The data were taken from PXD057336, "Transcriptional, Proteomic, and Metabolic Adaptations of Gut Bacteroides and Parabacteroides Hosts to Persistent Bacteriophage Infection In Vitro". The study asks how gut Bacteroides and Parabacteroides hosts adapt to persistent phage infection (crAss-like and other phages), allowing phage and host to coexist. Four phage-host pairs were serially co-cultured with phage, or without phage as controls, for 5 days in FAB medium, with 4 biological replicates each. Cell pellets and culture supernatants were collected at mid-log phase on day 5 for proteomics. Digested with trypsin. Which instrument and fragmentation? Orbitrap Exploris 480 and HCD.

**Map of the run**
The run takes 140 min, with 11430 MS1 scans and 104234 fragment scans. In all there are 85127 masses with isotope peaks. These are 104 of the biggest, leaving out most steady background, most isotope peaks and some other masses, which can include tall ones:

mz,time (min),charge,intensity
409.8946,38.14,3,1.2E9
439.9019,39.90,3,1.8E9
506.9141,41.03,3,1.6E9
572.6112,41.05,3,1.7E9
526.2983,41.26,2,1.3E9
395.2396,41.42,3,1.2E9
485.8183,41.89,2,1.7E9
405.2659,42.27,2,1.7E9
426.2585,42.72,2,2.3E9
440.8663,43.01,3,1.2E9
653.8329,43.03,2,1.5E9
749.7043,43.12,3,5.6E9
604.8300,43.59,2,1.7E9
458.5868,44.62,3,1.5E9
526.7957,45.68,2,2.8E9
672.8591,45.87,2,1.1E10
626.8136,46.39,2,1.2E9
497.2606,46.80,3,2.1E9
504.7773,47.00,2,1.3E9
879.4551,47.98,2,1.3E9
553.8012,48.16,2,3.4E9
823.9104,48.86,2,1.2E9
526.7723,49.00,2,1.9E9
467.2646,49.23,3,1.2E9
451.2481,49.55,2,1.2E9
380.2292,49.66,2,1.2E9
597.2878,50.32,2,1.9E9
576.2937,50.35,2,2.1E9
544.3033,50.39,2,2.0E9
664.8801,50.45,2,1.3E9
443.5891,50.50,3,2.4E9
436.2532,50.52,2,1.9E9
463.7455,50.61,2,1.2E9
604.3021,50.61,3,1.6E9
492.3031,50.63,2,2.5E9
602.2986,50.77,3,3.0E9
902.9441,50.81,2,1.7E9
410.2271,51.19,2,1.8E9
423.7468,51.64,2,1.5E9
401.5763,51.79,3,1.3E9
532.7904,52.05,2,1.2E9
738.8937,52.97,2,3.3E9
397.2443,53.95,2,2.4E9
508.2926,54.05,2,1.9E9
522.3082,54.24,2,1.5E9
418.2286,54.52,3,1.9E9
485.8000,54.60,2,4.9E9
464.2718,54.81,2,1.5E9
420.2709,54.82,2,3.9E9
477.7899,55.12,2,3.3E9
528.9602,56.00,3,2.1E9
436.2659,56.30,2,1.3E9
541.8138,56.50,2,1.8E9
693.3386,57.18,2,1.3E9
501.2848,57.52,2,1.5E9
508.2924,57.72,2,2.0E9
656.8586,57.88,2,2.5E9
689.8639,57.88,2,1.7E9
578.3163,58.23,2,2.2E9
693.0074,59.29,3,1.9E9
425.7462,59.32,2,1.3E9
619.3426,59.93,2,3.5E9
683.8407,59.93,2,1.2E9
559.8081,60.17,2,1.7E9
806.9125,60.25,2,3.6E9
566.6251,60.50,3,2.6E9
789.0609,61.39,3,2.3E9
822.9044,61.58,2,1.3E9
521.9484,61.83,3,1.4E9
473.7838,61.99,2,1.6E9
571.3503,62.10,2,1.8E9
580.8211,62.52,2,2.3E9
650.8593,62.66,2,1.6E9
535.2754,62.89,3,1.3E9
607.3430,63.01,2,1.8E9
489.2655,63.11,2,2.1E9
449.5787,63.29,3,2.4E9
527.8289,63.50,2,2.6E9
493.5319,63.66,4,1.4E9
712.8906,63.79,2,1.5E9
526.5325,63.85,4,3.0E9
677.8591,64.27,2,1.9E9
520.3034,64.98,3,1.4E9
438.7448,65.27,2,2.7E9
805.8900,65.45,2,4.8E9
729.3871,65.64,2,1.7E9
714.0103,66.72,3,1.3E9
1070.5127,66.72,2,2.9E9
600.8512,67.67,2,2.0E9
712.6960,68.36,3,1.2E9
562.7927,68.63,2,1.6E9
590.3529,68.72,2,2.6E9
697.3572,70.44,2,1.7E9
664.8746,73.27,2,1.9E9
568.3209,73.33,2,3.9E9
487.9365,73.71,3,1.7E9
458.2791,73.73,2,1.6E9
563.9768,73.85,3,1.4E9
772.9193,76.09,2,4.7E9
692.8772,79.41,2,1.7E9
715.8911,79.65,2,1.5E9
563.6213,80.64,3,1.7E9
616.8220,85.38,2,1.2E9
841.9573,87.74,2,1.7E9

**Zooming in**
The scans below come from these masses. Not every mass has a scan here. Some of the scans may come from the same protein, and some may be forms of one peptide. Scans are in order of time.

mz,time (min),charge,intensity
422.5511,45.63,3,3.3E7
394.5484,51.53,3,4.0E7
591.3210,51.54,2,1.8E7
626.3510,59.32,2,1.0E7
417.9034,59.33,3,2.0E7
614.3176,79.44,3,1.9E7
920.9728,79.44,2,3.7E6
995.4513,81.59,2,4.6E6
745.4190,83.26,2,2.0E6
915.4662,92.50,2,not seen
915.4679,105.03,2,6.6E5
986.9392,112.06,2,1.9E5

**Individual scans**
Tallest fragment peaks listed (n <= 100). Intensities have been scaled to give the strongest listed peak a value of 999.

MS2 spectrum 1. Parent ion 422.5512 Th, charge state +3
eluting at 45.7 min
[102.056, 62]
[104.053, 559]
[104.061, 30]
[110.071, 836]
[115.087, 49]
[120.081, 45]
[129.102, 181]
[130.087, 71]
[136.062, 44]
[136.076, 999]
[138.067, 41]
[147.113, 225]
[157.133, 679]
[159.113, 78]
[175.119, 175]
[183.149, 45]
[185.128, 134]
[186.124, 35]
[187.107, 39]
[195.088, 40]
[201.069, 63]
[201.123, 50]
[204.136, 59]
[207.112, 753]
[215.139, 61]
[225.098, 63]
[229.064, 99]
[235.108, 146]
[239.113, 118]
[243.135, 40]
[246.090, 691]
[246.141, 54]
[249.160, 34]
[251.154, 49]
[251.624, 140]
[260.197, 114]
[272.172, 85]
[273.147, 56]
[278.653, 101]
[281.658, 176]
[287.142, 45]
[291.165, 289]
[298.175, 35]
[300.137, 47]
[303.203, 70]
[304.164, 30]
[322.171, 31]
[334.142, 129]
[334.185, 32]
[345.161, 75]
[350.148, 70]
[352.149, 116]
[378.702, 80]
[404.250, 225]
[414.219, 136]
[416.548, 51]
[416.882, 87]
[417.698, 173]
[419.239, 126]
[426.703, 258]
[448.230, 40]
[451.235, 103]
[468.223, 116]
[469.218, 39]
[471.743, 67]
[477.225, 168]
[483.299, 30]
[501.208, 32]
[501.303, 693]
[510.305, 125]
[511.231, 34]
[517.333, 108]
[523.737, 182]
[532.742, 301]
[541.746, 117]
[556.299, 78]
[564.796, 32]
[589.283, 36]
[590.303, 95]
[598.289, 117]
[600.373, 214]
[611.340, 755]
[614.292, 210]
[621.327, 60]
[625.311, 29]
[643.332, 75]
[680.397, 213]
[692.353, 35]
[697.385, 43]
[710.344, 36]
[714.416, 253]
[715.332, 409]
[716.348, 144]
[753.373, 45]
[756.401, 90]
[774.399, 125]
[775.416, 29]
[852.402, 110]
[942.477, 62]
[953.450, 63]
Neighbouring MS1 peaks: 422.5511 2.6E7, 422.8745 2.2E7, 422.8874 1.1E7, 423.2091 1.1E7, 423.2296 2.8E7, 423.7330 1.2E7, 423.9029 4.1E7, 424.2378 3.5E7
Peaks accounted for: 175.119 = y1, 272.172 = y2, 419.239 = y3, 556.299 = y4, 278.653 = y4++, 643.332 = y5, 322.171 = y5++, 942.477 = y8, 471.743 = y8++, 564.796 = y10++, 225.098 = b2, 710.344 = b7, 416.548 = p-H2O+++, 102.056 = Imm-E, 110.071 = Imm-H, 120.081 = Imm-F
Leading candidate: HSVGELSHFPR - high
From: Probable butyrate kinase (buk, A0A412P576, Bacteroides intestinalis)
Apparently also in the isolation window: MNVPISGK (2+), giving 147.113 = y1, 204.136 = y2, 246.090 = b2, 291.165 = y3, 345.161 = b3, 404.250 = y4, 501.303 = y5, 600.373 = y6, 714.416 = y7

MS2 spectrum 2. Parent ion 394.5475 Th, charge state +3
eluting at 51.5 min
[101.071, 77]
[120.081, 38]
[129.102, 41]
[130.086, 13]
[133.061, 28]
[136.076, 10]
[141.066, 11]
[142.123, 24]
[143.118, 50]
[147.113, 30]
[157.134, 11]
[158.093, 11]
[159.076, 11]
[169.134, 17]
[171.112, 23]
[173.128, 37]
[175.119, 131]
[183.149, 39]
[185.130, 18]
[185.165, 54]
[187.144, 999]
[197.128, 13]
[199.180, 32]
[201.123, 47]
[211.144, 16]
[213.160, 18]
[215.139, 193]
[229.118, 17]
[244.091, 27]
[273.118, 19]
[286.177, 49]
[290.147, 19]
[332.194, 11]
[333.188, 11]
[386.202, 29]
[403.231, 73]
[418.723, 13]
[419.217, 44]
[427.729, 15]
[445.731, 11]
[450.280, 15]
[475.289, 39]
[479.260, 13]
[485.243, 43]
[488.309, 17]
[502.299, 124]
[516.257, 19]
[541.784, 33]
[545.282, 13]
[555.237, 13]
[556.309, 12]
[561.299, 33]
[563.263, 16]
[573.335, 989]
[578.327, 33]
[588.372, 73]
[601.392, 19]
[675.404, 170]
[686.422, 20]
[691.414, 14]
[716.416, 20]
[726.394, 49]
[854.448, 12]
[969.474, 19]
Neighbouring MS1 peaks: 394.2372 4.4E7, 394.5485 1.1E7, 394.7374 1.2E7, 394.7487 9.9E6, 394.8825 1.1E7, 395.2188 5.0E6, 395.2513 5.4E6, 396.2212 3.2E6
Peaks accounted for: 147.113 = y1, 450.280 = y3, 726.394 = y5, 854.448 = y6, 427.729 = y6++, 969.474 = y7, 485.243 = y7++, 541.784 = y8++, 213.160 = b2, 129.102 = y1-H2O, 130.086 = y1-NH3, 418.723 = y6-H2O++, 419.217 = y6-NH3++, 185.165 = a2, 101.071 = Imm-Q, 120.081 = Imm-F
Leading candidate: VIDQFEFRK - high
From: Probable butyrate kinase (buk, A0A412P576, Bacteroides intestinalis)
Apparently also in the isolation window: TIAVLDR (2+), giving 175.119 = y1, 215.139 = b2, 286.177 = b3, 290.147 = y2, 403.231 = y3, 502.299 = y4, 573.335 = y5, 686.422 = y6

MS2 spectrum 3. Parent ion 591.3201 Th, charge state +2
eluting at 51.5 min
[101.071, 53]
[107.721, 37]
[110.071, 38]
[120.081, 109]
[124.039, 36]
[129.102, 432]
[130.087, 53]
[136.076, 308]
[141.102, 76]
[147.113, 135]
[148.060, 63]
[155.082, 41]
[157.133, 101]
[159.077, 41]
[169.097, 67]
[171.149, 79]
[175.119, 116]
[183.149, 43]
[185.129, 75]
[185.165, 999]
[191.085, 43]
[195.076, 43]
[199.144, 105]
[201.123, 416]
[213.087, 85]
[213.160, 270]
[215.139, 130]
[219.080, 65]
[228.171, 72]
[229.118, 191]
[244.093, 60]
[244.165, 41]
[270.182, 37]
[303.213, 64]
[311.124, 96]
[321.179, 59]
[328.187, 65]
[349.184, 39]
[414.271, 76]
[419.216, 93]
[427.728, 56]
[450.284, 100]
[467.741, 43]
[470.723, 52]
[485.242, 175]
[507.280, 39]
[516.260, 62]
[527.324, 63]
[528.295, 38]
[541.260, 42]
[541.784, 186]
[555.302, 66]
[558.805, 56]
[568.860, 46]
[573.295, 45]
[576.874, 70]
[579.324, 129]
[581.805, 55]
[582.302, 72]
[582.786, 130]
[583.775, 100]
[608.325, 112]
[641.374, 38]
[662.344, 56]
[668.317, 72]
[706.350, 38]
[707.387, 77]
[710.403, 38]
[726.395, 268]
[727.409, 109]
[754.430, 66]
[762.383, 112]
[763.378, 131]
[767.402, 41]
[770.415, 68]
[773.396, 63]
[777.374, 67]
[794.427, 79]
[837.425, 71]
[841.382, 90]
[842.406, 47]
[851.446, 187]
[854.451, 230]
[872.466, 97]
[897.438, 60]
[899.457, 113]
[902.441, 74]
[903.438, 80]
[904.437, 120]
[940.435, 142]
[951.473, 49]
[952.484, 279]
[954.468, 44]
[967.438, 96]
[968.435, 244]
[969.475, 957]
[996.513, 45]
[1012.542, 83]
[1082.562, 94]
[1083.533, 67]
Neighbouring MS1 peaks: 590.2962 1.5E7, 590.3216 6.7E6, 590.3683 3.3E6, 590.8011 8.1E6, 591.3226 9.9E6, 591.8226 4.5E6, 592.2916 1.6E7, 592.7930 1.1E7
The same neutral mass as scan 2, in a different charge state and at about the same time. Recurring here: that scan's y1, y3, y5, y6, y6++, y7, y7++ and y8++.
Peaks accounted for: 147.113 = y1, 303.213 = y2, 450.284 = y3, 579.324 = y4, 726.395 = y5, 854.451 = y6, 427.728 = y6++, 969.475 = y7, 485.242 = y7++, 1082.562 = y8, 541.784 = y8++, 213.160 = b2, 328.187 = b3, 129.102 = y1-H2O, 130.087 = y1-NH3, 837.425 = y6-NH3, 419.216 = y6-NH3++, 951.473 = y7-H2O, 185.165 = a2, 101.071 = Imm-Q, 120.081 = Imm-F
Leading candidate: VIDQFEFRK - very high
From: Probable butyrate kinase (buk, A0A412P576, Bacteroides intestinalis)

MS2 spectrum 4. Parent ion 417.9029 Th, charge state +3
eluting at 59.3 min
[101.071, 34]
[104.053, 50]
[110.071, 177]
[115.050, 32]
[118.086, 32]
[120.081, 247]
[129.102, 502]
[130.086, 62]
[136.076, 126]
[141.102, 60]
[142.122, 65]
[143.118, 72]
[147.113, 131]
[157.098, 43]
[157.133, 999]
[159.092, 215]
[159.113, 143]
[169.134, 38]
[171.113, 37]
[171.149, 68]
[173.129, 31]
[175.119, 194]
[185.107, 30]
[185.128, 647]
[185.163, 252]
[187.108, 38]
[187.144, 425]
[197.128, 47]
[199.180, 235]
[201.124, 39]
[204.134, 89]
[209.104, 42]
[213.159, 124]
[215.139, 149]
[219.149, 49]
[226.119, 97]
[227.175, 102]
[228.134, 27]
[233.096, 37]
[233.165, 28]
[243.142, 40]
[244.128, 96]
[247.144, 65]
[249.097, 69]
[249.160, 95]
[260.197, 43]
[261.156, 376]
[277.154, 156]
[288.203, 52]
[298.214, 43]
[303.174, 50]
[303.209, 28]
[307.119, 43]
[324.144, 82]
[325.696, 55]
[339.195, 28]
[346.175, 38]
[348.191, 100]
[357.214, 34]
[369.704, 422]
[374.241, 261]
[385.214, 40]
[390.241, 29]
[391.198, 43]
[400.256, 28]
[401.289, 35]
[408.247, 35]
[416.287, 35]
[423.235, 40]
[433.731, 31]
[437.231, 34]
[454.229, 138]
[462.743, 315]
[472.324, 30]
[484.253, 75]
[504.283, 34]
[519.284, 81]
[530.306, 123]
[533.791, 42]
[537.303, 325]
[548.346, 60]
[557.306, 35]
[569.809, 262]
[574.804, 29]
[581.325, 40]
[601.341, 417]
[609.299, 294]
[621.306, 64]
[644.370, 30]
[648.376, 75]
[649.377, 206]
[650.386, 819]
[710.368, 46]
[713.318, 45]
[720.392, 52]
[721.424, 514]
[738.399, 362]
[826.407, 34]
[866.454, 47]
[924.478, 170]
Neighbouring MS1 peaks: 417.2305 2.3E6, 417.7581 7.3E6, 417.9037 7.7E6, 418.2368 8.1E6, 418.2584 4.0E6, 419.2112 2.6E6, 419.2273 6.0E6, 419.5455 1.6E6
Peaks accounted for: 175.119 = y1, 303.174 = y2, 530.306 = y4, 601.341 = y5, 738.399 = y6, 369.704 = y6++, 924.478 = y7, 462.743 = y7++, 519.284 = y8++, 569.809 = y9++, 215.139 = b2, 454.229 = y7-NH3++, 197.128 = b2-H2O, 187.144 = a2, 437.231 = IWH internal, 101.071 = Imm-Q, 110.071 = Imm-H, 159.092 = Imm-W
Leading candidate: ITIWHALNQR - very high
From: Probable butyrate kinase (buk, A0A412P576, Bacteroides intestinalis)

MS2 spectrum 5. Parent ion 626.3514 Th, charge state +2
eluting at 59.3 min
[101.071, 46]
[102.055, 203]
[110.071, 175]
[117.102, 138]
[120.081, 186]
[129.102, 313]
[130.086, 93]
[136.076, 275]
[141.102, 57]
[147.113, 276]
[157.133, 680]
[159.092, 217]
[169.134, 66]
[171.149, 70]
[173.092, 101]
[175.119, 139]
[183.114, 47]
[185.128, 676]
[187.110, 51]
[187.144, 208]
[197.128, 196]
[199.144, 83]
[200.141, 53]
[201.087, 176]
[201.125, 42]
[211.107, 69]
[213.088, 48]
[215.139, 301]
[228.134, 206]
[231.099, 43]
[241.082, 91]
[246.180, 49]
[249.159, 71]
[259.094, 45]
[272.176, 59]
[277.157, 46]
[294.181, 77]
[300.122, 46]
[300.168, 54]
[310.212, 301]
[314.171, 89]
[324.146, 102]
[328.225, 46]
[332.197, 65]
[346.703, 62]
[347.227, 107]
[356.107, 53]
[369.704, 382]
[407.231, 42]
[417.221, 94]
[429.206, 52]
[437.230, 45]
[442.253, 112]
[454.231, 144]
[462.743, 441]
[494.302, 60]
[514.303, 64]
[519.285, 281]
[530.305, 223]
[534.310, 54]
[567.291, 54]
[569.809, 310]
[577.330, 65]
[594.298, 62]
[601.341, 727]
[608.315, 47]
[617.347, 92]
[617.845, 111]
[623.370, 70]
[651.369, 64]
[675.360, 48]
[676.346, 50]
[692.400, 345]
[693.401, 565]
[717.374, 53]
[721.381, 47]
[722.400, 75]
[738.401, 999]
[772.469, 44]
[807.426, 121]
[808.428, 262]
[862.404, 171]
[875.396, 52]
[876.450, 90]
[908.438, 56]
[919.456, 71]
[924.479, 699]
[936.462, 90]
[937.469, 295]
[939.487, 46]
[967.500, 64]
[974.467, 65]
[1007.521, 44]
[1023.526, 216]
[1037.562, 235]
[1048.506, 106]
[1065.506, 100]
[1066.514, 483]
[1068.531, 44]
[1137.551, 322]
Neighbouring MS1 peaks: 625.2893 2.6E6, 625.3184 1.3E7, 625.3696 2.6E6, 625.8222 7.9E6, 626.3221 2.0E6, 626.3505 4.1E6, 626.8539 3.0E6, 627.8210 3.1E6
Same neutral mass as scan 4, at another charge and at about the same time. Recurring here: that scan's y4, y5, y6, y6++, y7, y7++, y8++ and y9++.
Peaks accounted for: 175.119 = y1, 417.221 = y3, 530.305 = y4, 601.341 = y5, 738.401 = y6, 369.704 = y6++, 924.479 = y7, 462.743 = y7++, 1037.562 = y8, 519.285 = y8++, 569.809 = y9++, 215.139 = b2, 328.225 = b3, 514.303 = b4, 722.400 = b6, 721.381 = y6-NH3, 454.231 = y7-NH3++, 197.128 = b2-H2O, 310.212 = b3-H2O, 187.144 = a2, 617.347 = p-H2O++, 200.141 = LN-CO internal, 228.134 = LN internal, 324.146 = WH internal, 437.230 = IWH internal, 101.071 = Imm-Q, 110.071 = Imm-H, 159.092 = Imm-W, 617.845 = p-H2O++ isotope
Leading candidate: ITIWHALNQR - very high
From: Probable butyrate kinase (buk, A0A412P576, Bacteroides intestinalis)
Apparently also in the isolation window: LAEEDPTFTVK (2+), giving 147.113 = y1, 185.128 = b2, 246.180 = y2, 314.171 = b3, 347.227 = y3, 692.400 = y6, 807.426 = y7, 936.462 = y8, 1065.506 = y9

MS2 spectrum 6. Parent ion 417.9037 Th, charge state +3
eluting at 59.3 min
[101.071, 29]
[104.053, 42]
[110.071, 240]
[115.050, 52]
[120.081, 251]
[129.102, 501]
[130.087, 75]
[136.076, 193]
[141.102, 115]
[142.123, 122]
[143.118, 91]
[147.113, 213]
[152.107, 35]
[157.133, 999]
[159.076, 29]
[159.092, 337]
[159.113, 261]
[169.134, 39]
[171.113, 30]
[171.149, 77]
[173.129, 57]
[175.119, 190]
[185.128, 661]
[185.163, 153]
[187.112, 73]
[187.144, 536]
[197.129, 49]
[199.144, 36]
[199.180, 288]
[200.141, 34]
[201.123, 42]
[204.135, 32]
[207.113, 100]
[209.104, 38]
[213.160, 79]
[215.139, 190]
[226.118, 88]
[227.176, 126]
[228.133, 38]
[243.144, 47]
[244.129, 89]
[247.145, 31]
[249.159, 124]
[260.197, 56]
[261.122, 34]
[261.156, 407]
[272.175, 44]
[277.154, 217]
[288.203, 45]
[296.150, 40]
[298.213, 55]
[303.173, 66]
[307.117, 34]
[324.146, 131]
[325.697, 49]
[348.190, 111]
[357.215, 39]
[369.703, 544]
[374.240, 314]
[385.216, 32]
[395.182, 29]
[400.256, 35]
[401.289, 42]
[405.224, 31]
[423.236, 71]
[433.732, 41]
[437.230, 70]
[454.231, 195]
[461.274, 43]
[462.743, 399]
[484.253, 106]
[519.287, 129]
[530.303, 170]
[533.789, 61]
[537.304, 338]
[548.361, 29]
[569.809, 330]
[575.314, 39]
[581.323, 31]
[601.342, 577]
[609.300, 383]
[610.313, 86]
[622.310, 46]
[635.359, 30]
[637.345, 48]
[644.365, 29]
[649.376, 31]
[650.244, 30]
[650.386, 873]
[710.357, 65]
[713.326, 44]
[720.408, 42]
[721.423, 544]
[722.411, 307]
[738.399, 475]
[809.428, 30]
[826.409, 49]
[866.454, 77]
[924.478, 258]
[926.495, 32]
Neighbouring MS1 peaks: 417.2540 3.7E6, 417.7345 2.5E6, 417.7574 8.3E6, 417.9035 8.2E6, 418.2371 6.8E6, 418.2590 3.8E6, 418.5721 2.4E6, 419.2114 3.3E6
The same neutral mass as scan 5, at another charge and at about the same time. Shared peaks include scan 5's y4, y5, y6, y6++, y7, y7++, y8++ and y9++.
Peaks accounted for: 175.119 = y1, 530.303 = y4, 601.342 = y5, 738.399 = y6, 369.703 = y6++, 924.478 = y7, 462.743 = y7++, 519.287 = y8++, 569.809 = y9++, 215.139 = b2, 454.231 = y7-NH3++, 197.129 = b2-H2O, 187.144 = a2, 395.182 = WHA internal, 437.230 = IWH internal, 101.071 = Imm-Q, 110.071 = Imm-H, 159.092 = Imm-W
Leading candidate: ITIWHALNQR - very high
From: Probable butyrate kinase (buk, A0A412P576, Bacteroides intestinalis)

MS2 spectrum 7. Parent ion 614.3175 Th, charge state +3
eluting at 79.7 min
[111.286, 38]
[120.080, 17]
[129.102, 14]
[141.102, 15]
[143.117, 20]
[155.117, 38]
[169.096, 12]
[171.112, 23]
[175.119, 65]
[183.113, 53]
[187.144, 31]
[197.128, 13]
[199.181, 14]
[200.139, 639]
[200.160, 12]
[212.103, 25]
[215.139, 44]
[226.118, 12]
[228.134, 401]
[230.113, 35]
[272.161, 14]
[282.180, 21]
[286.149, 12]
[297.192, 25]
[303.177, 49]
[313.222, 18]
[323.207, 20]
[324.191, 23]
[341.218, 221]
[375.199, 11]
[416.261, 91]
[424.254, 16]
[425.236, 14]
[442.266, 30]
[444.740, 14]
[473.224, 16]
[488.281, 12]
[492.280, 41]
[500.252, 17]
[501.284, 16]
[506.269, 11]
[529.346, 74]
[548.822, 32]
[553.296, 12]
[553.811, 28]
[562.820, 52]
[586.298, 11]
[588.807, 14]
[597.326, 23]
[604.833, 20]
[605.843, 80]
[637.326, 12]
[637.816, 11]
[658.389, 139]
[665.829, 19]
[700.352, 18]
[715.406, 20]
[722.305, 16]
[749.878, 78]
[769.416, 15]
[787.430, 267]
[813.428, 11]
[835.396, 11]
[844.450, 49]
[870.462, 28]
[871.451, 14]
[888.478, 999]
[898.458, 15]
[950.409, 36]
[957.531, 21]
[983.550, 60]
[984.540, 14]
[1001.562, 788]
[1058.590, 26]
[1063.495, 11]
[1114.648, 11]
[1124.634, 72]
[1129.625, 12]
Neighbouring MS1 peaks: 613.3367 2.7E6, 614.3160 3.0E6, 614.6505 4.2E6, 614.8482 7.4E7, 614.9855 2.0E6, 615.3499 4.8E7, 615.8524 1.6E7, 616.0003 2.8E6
Peaks accounted for: 175.119 = y1, 722.305 = y5, 835.396 = y6, 950.409 = y7, 1063.495 = y8, 588.807 = y9++, 637.326 = y10++, 665.829 = y11++, 749.878 = y13++, 230.113 = b3, 212.103 = b3-H2O
Leading candidate: AGTLPAGPLIDLC[Carbamidomethyl]YSHR - high
From: Probable butyrate kinase (buk, A0A412P576, Bacteroides intestinalis)
Apparently also in the isolation window: NLLTEEILQR (2+), giving 228.134 = b2, 303.177 = y2, 341.218 = b3, 416.261 = y3, 442.266 = b4, 529.346 = y4, 658.389 = y5, 700.352 = b6, 787.430 = y6, 888.478 = y7, 1001.562 = y8, 1114.648 = y9

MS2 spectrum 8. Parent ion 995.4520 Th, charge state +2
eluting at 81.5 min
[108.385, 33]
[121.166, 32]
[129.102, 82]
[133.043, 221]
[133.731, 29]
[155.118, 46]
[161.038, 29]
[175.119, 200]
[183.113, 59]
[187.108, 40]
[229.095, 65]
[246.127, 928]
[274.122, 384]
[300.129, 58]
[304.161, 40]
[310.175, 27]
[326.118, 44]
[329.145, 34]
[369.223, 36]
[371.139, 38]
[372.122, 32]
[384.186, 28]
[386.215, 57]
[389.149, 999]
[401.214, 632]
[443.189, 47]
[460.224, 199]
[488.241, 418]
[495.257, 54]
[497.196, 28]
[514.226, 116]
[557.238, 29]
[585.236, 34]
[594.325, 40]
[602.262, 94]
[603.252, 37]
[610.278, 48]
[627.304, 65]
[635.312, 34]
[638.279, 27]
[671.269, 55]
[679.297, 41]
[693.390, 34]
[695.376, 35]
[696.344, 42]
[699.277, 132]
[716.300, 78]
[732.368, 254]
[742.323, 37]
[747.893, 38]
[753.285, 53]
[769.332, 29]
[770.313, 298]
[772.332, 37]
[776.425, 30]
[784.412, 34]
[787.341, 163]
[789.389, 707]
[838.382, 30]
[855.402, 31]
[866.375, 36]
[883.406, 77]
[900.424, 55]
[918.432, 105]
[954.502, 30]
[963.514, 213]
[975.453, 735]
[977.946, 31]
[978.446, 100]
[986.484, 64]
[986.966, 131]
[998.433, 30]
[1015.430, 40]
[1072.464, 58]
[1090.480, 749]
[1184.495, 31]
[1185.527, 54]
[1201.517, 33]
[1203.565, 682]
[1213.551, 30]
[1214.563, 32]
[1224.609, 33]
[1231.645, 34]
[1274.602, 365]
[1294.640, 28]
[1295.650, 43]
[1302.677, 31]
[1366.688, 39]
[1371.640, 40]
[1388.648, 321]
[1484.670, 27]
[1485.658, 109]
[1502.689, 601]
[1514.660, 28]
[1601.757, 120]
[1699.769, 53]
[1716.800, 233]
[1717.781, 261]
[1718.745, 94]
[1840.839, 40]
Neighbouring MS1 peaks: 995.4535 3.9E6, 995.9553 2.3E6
Peaks accounted for: 175.119 = y1, 304.161 = y2, 401.214 = y3, 635.312 = y5, 732.368 = y6, 789.389 = y7, 918.432 = y8, 975.453 = y9, 1090.480 = y10, 1203.565 = y11, 1274.602 = y12, 1388.648 = y13, 1502.689 = y14, 1601.757 = y15, 274.122 = b2, 389.149 = b3, 602.262 = b5, 716.300 = b6, 787.341 = b7, 900.424 = b8, 1072.464 = b10, 1201.517 = b11, 384.186 = y3-NH3, 1699.769 = y16-NH3, 371.139 = b3-H2O, 585.236 = b5-NH3, 699.277 = b6-NH3, 769.332 = b7-H2O, 770.313 = b7-NH3, 883.406 = b8-NH3, 998.433 = b9-NH3, 1184.495 = b11-NH3, 133.043 = a1, 246.127 = a2, 229.095 = NN internal, 300.129 = NNA internal, 329.145 = DVN internal, 443.189 = DVNN internal
Leading candidate: C[Carbamidomethyl]IDVNNALDGEGPFSPER - very high
From: Probable butyrate kinase (buk, A0A412P576, Bacteroides intestinalis)

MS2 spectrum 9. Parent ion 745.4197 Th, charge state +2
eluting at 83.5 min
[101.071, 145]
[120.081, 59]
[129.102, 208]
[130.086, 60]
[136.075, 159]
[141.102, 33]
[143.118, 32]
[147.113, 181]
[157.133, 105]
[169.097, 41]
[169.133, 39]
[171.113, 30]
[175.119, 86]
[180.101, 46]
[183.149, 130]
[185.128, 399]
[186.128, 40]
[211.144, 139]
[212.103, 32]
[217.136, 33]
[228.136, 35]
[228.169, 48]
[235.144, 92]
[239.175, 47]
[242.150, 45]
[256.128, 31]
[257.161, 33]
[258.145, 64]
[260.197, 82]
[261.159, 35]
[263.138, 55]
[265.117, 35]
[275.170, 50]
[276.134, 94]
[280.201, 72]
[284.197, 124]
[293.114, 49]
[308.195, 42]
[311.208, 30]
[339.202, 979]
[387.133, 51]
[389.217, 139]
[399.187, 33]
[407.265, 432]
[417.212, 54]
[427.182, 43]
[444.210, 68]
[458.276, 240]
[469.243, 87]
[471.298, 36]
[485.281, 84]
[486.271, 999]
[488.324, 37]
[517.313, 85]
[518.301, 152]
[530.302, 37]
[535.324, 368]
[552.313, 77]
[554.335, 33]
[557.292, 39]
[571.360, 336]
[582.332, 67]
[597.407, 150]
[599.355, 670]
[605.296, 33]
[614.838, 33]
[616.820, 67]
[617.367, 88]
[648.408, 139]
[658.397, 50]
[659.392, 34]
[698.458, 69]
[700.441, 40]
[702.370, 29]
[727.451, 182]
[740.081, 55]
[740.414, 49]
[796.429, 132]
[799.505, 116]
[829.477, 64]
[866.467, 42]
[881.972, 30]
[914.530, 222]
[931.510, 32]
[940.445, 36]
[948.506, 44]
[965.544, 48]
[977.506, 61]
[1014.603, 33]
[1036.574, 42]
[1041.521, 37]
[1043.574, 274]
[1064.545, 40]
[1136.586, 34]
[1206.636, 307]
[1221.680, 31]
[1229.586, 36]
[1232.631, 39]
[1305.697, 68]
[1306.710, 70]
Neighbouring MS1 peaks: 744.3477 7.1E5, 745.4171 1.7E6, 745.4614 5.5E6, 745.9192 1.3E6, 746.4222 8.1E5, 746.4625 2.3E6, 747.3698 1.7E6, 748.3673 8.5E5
Peaks accounted for: 175.119 = y1, 597.407 = y5, 698.458 = y6, 799.505 = y7, 914.530 = y8, 1043.574 = y9, 1206.636 = y10, 1305.697 = y11, 185.128 = b2, 284.197 = b3, 257.161 = y2-NH3, 157.133 = a2, 136.075 = Imm-Y, 1306.710 = y11 isotope
Leading candidate: IAVYEDTTPLLVR - very high
From: Probable butyrate kinase (buk, A0A412P576, Bacteroides intestinalis)

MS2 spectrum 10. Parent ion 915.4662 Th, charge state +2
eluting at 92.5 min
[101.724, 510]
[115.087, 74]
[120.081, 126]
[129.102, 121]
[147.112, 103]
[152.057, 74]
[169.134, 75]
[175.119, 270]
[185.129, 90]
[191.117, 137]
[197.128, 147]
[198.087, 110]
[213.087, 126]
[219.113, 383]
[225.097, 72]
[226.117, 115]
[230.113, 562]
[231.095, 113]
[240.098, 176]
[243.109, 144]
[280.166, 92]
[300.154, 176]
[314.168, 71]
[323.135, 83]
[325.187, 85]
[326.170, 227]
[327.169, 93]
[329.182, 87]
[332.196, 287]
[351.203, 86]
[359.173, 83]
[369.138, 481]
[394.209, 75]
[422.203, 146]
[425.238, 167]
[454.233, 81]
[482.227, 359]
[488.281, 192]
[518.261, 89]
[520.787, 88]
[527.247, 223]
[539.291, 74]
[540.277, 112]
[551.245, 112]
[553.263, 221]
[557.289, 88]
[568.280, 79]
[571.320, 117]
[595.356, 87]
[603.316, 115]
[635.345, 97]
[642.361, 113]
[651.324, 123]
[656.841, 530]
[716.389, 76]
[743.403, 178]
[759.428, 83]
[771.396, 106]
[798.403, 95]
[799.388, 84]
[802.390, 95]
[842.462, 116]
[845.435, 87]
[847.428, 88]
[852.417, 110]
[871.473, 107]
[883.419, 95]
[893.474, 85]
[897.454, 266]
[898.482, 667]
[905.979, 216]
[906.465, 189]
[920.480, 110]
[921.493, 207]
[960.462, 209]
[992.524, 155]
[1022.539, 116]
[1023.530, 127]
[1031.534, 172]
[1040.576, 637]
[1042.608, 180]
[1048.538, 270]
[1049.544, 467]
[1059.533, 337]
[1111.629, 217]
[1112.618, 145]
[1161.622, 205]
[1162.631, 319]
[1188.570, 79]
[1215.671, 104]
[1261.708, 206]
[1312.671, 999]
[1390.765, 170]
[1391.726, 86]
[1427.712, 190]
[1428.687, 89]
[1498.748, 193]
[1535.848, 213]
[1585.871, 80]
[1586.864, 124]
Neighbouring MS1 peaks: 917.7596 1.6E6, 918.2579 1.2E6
Peaks accounted for: 175.119 = y1, 488.281 = y4, 603.316 = y5, 716.389 = y6, 845.435 = y7, 960.462 = y8, 1059.533 = y9, 1312.671 = y12, 656.841 = y12++, 1427.712 = y13, 1498.748 = y14, 219.113 = b2, 332.196 = b3, 518.261 = b5, 771.396 = b8, 191.117 = a2, 743.403 = a8, 906.465 = p-H2O++, 300.154 = IAD internal, 314.168 = VVD internal, 120.081 = Imm-F
Leading candidate: AFIADPGVVDELDEIAR - very high
From: Probable butyrate kinase (buk, A0A412P576, Bacteroides intestinalis)

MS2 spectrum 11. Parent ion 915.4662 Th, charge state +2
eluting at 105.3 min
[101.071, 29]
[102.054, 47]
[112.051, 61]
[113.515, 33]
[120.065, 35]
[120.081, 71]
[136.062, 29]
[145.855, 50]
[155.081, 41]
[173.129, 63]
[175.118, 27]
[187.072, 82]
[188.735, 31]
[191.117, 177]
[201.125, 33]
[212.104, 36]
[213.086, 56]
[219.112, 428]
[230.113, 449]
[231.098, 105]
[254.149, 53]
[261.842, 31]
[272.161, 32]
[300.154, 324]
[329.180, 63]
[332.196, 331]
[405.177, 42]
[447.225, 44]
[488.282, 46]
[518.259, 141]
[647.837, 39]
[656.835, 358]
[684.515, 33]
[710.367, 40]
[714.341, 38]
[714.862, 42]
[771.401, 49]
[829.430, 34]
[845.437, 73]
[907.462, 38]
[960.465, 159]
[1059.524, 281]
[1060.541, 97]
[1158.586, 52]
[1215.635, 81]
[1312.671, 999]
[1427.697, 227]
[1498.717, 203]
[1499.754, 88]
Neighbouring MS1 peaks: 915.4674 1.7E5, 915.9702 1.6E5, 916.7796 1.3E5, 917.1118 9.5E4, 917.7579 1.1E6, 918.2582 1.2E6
The same precursor as scan 10, but 13 min later. The peaks in common include that scan's y4, y7, y8, y9, y12, y12++, y13 and y14.
Peaks accounted for: 175.118 = y1, 488.282 = y4, 845.437 = y7, 960.465 = y8, 1059.524 = y9, 1158.586 = y10, 1215.635 = y11, 1312.671 = y12, 656.835 = y12++, 1427.697 = y13, 714.341 = y13++, 1498.717 = y14, 219.112 = b2, 332.196 = b3, 518.259 = b5, 771.401 = b8, 647.837 = y12-H2O++, 191.117 = a2, 155.081 = PG internal, 187.072 = AD internal, 213.086 = DP internal, 254.149 = PGV internal, 300.154 = IAD internal, 447.225 = FIAD internal, 102.054 = Imm-E, 120.081 = Imm-F
Leading candidate: AFIADPGVVDELDEIAR - very high
From: Probable butyrate kinase (buk, A0A412P576, Bacteroides intestinalis)

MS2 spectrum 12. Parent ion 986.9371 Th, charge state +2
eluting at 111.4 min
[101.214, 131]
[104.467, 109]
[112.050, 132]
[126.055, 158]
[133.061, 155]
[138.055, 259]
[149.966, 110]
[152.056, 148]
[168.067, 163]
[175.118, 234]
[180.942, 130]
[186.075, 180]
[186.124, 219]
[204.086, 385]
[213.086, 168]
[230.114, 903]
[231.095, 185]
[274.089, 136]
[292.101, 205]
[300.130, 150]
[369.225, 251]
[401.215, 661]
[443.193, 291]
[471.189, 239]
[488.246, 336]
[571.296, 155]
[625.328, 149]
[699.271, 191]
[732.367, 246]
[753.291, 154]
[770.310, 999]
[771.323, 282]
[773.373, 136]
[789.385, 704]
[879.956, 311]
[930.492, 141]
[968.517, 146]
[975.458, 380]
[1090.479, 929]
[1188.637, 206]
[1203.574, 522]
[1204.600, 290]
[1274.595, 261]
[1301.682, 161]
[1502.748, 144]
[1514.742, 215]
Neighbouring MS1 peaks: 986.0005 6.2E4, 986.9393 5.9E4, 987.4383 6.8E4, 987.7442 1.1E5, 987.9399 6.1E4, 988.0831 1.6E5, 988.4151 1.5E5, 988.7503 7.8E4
Against scan 8, this peptide measures about 17.03 Da lighter. The peaks in common include that scan's y1, y3, y6, y7, y9, y10, y11 and y12. Moved by the same mass: that scan's b6 to 699.271, b7 to 770.310.
Peaks accounted for: 175.118 = y1, 401.215 = y3, 488.246 = y4, 732.367 = y6, 789.385 = y7, 975.458 = y9, 1090.479 = y10, 1203.574 = y11, 1274.595 = y12, 471.189 = b4, 699.271 = b6, 770.310 = b7, 753.291 = b7-NH3, 443.193 = a4, 300.130 = NNA internal
Leading candidate: C[Pyro-carbamidomethyl]IDVNNALDGEGPFSPER - moderate
From: Probable butyrate kinase (buk, A0A412P576, Bacteroides intestinalis), if the peptide is right

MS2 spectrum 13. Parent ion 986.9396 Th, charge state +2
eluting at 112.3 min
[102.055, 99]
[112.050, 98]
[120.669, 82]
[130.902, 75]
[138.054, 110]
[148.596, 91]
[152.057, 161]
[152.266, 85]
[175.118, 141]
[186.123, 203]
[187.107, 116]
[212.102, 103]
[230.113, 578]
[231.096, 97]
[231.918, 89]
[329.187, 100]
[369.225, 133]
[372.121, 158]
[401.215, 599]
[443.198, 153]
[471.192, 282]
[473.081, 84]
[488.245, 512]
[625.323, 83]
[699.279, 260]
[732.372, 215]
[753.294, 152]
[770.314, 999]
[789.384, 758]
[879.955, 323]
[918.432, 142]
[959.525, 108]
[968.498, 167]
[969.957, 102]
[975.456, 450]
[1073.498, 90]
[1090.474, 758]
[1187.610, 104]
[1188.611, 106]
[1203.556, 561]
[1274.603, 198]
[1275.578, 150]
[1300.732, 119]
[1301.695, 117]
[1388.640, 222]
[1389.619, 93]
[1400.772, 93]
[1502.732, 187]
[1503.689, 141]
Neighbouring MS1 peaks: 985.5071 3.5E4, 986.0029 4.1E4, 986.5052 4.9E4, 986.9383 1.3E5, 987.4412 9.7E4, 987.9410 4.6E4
Against scan 8, this peptide measures about 17.02 Da lighter. Shared peaks include that scan's y6, y7, y8, y9, y10, y11, y12 and y13. Shifted by that mass: that scan's b3 to 372.121, b6 to 699.279, b7 to 770.314.
Peaks accounted for: 175.118 = y1, 401.215 = y3, 488.245 = y4, 732.372 = y6, 789.384 = y7, 918.432 = y8, 975.456 = y9, 1090.474 = y10, 1203.556 = y11, 1274.603 = y12, 1388.640 = y13, 372.121 = b3, 471.192 = b4, 699.279 = b6, 770.314 = b7, 753.294 = b7-NH3, 443.198 = a4, 102.055 = Imm-E
Leading candidate: C[Pyro-carbamidomethyl]IDVNNALDGEGPFSPER - moderate
From: Probable butyrate kinase (buk, A0A412P576, Bacteroides intestinalis), if the peptide is right

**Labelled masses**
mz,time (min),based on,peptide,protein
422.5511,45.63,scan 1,HSVGELSHFPR,buk
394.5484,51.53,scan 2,VIDQFEFRK,buk
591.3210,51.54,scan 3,VIDQFEFRK,buk
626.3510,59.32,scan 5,ITIWHALNQR,buk
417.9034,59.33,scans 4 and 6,ITIWHALNQR,buk
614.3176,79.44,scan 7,AGTLPAGPLIDLC[Carbamidomethyl]YSHR,buk
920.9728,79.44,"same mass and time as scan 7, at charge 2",AGTLPAGPLIDLC[Carbamidomethyl]YSHR,buk
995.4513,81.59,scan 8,C[Carbamidomethyl]IDVNNALDGEGPFSPER,buk
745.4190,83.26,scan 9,IAVYEDTTPLLVR,buk
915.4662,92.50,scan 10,AFIADPGVVDELDEIAR,buk
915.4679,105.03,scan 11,AFIADPGVVDELDEIAR,buk
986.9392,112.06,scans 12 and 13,C[Pyro-carbamidomethyl]IDVNNALDGEGPFSPER (uncertain),"buk, if the peptide is right"

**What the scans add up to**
- Scans 1, 2, 3, 4, 5, 6, 7, 8, 9, 10 and 11: 7 peptides of Probable butyrate kinase (buk, A0A412P576, Bacteroides intestinalis). These scans cover residues 15-27, 31-50, 122-138, 148-157 and 202-236 of its 360 residues. Scans 12 and 13 may belong here too.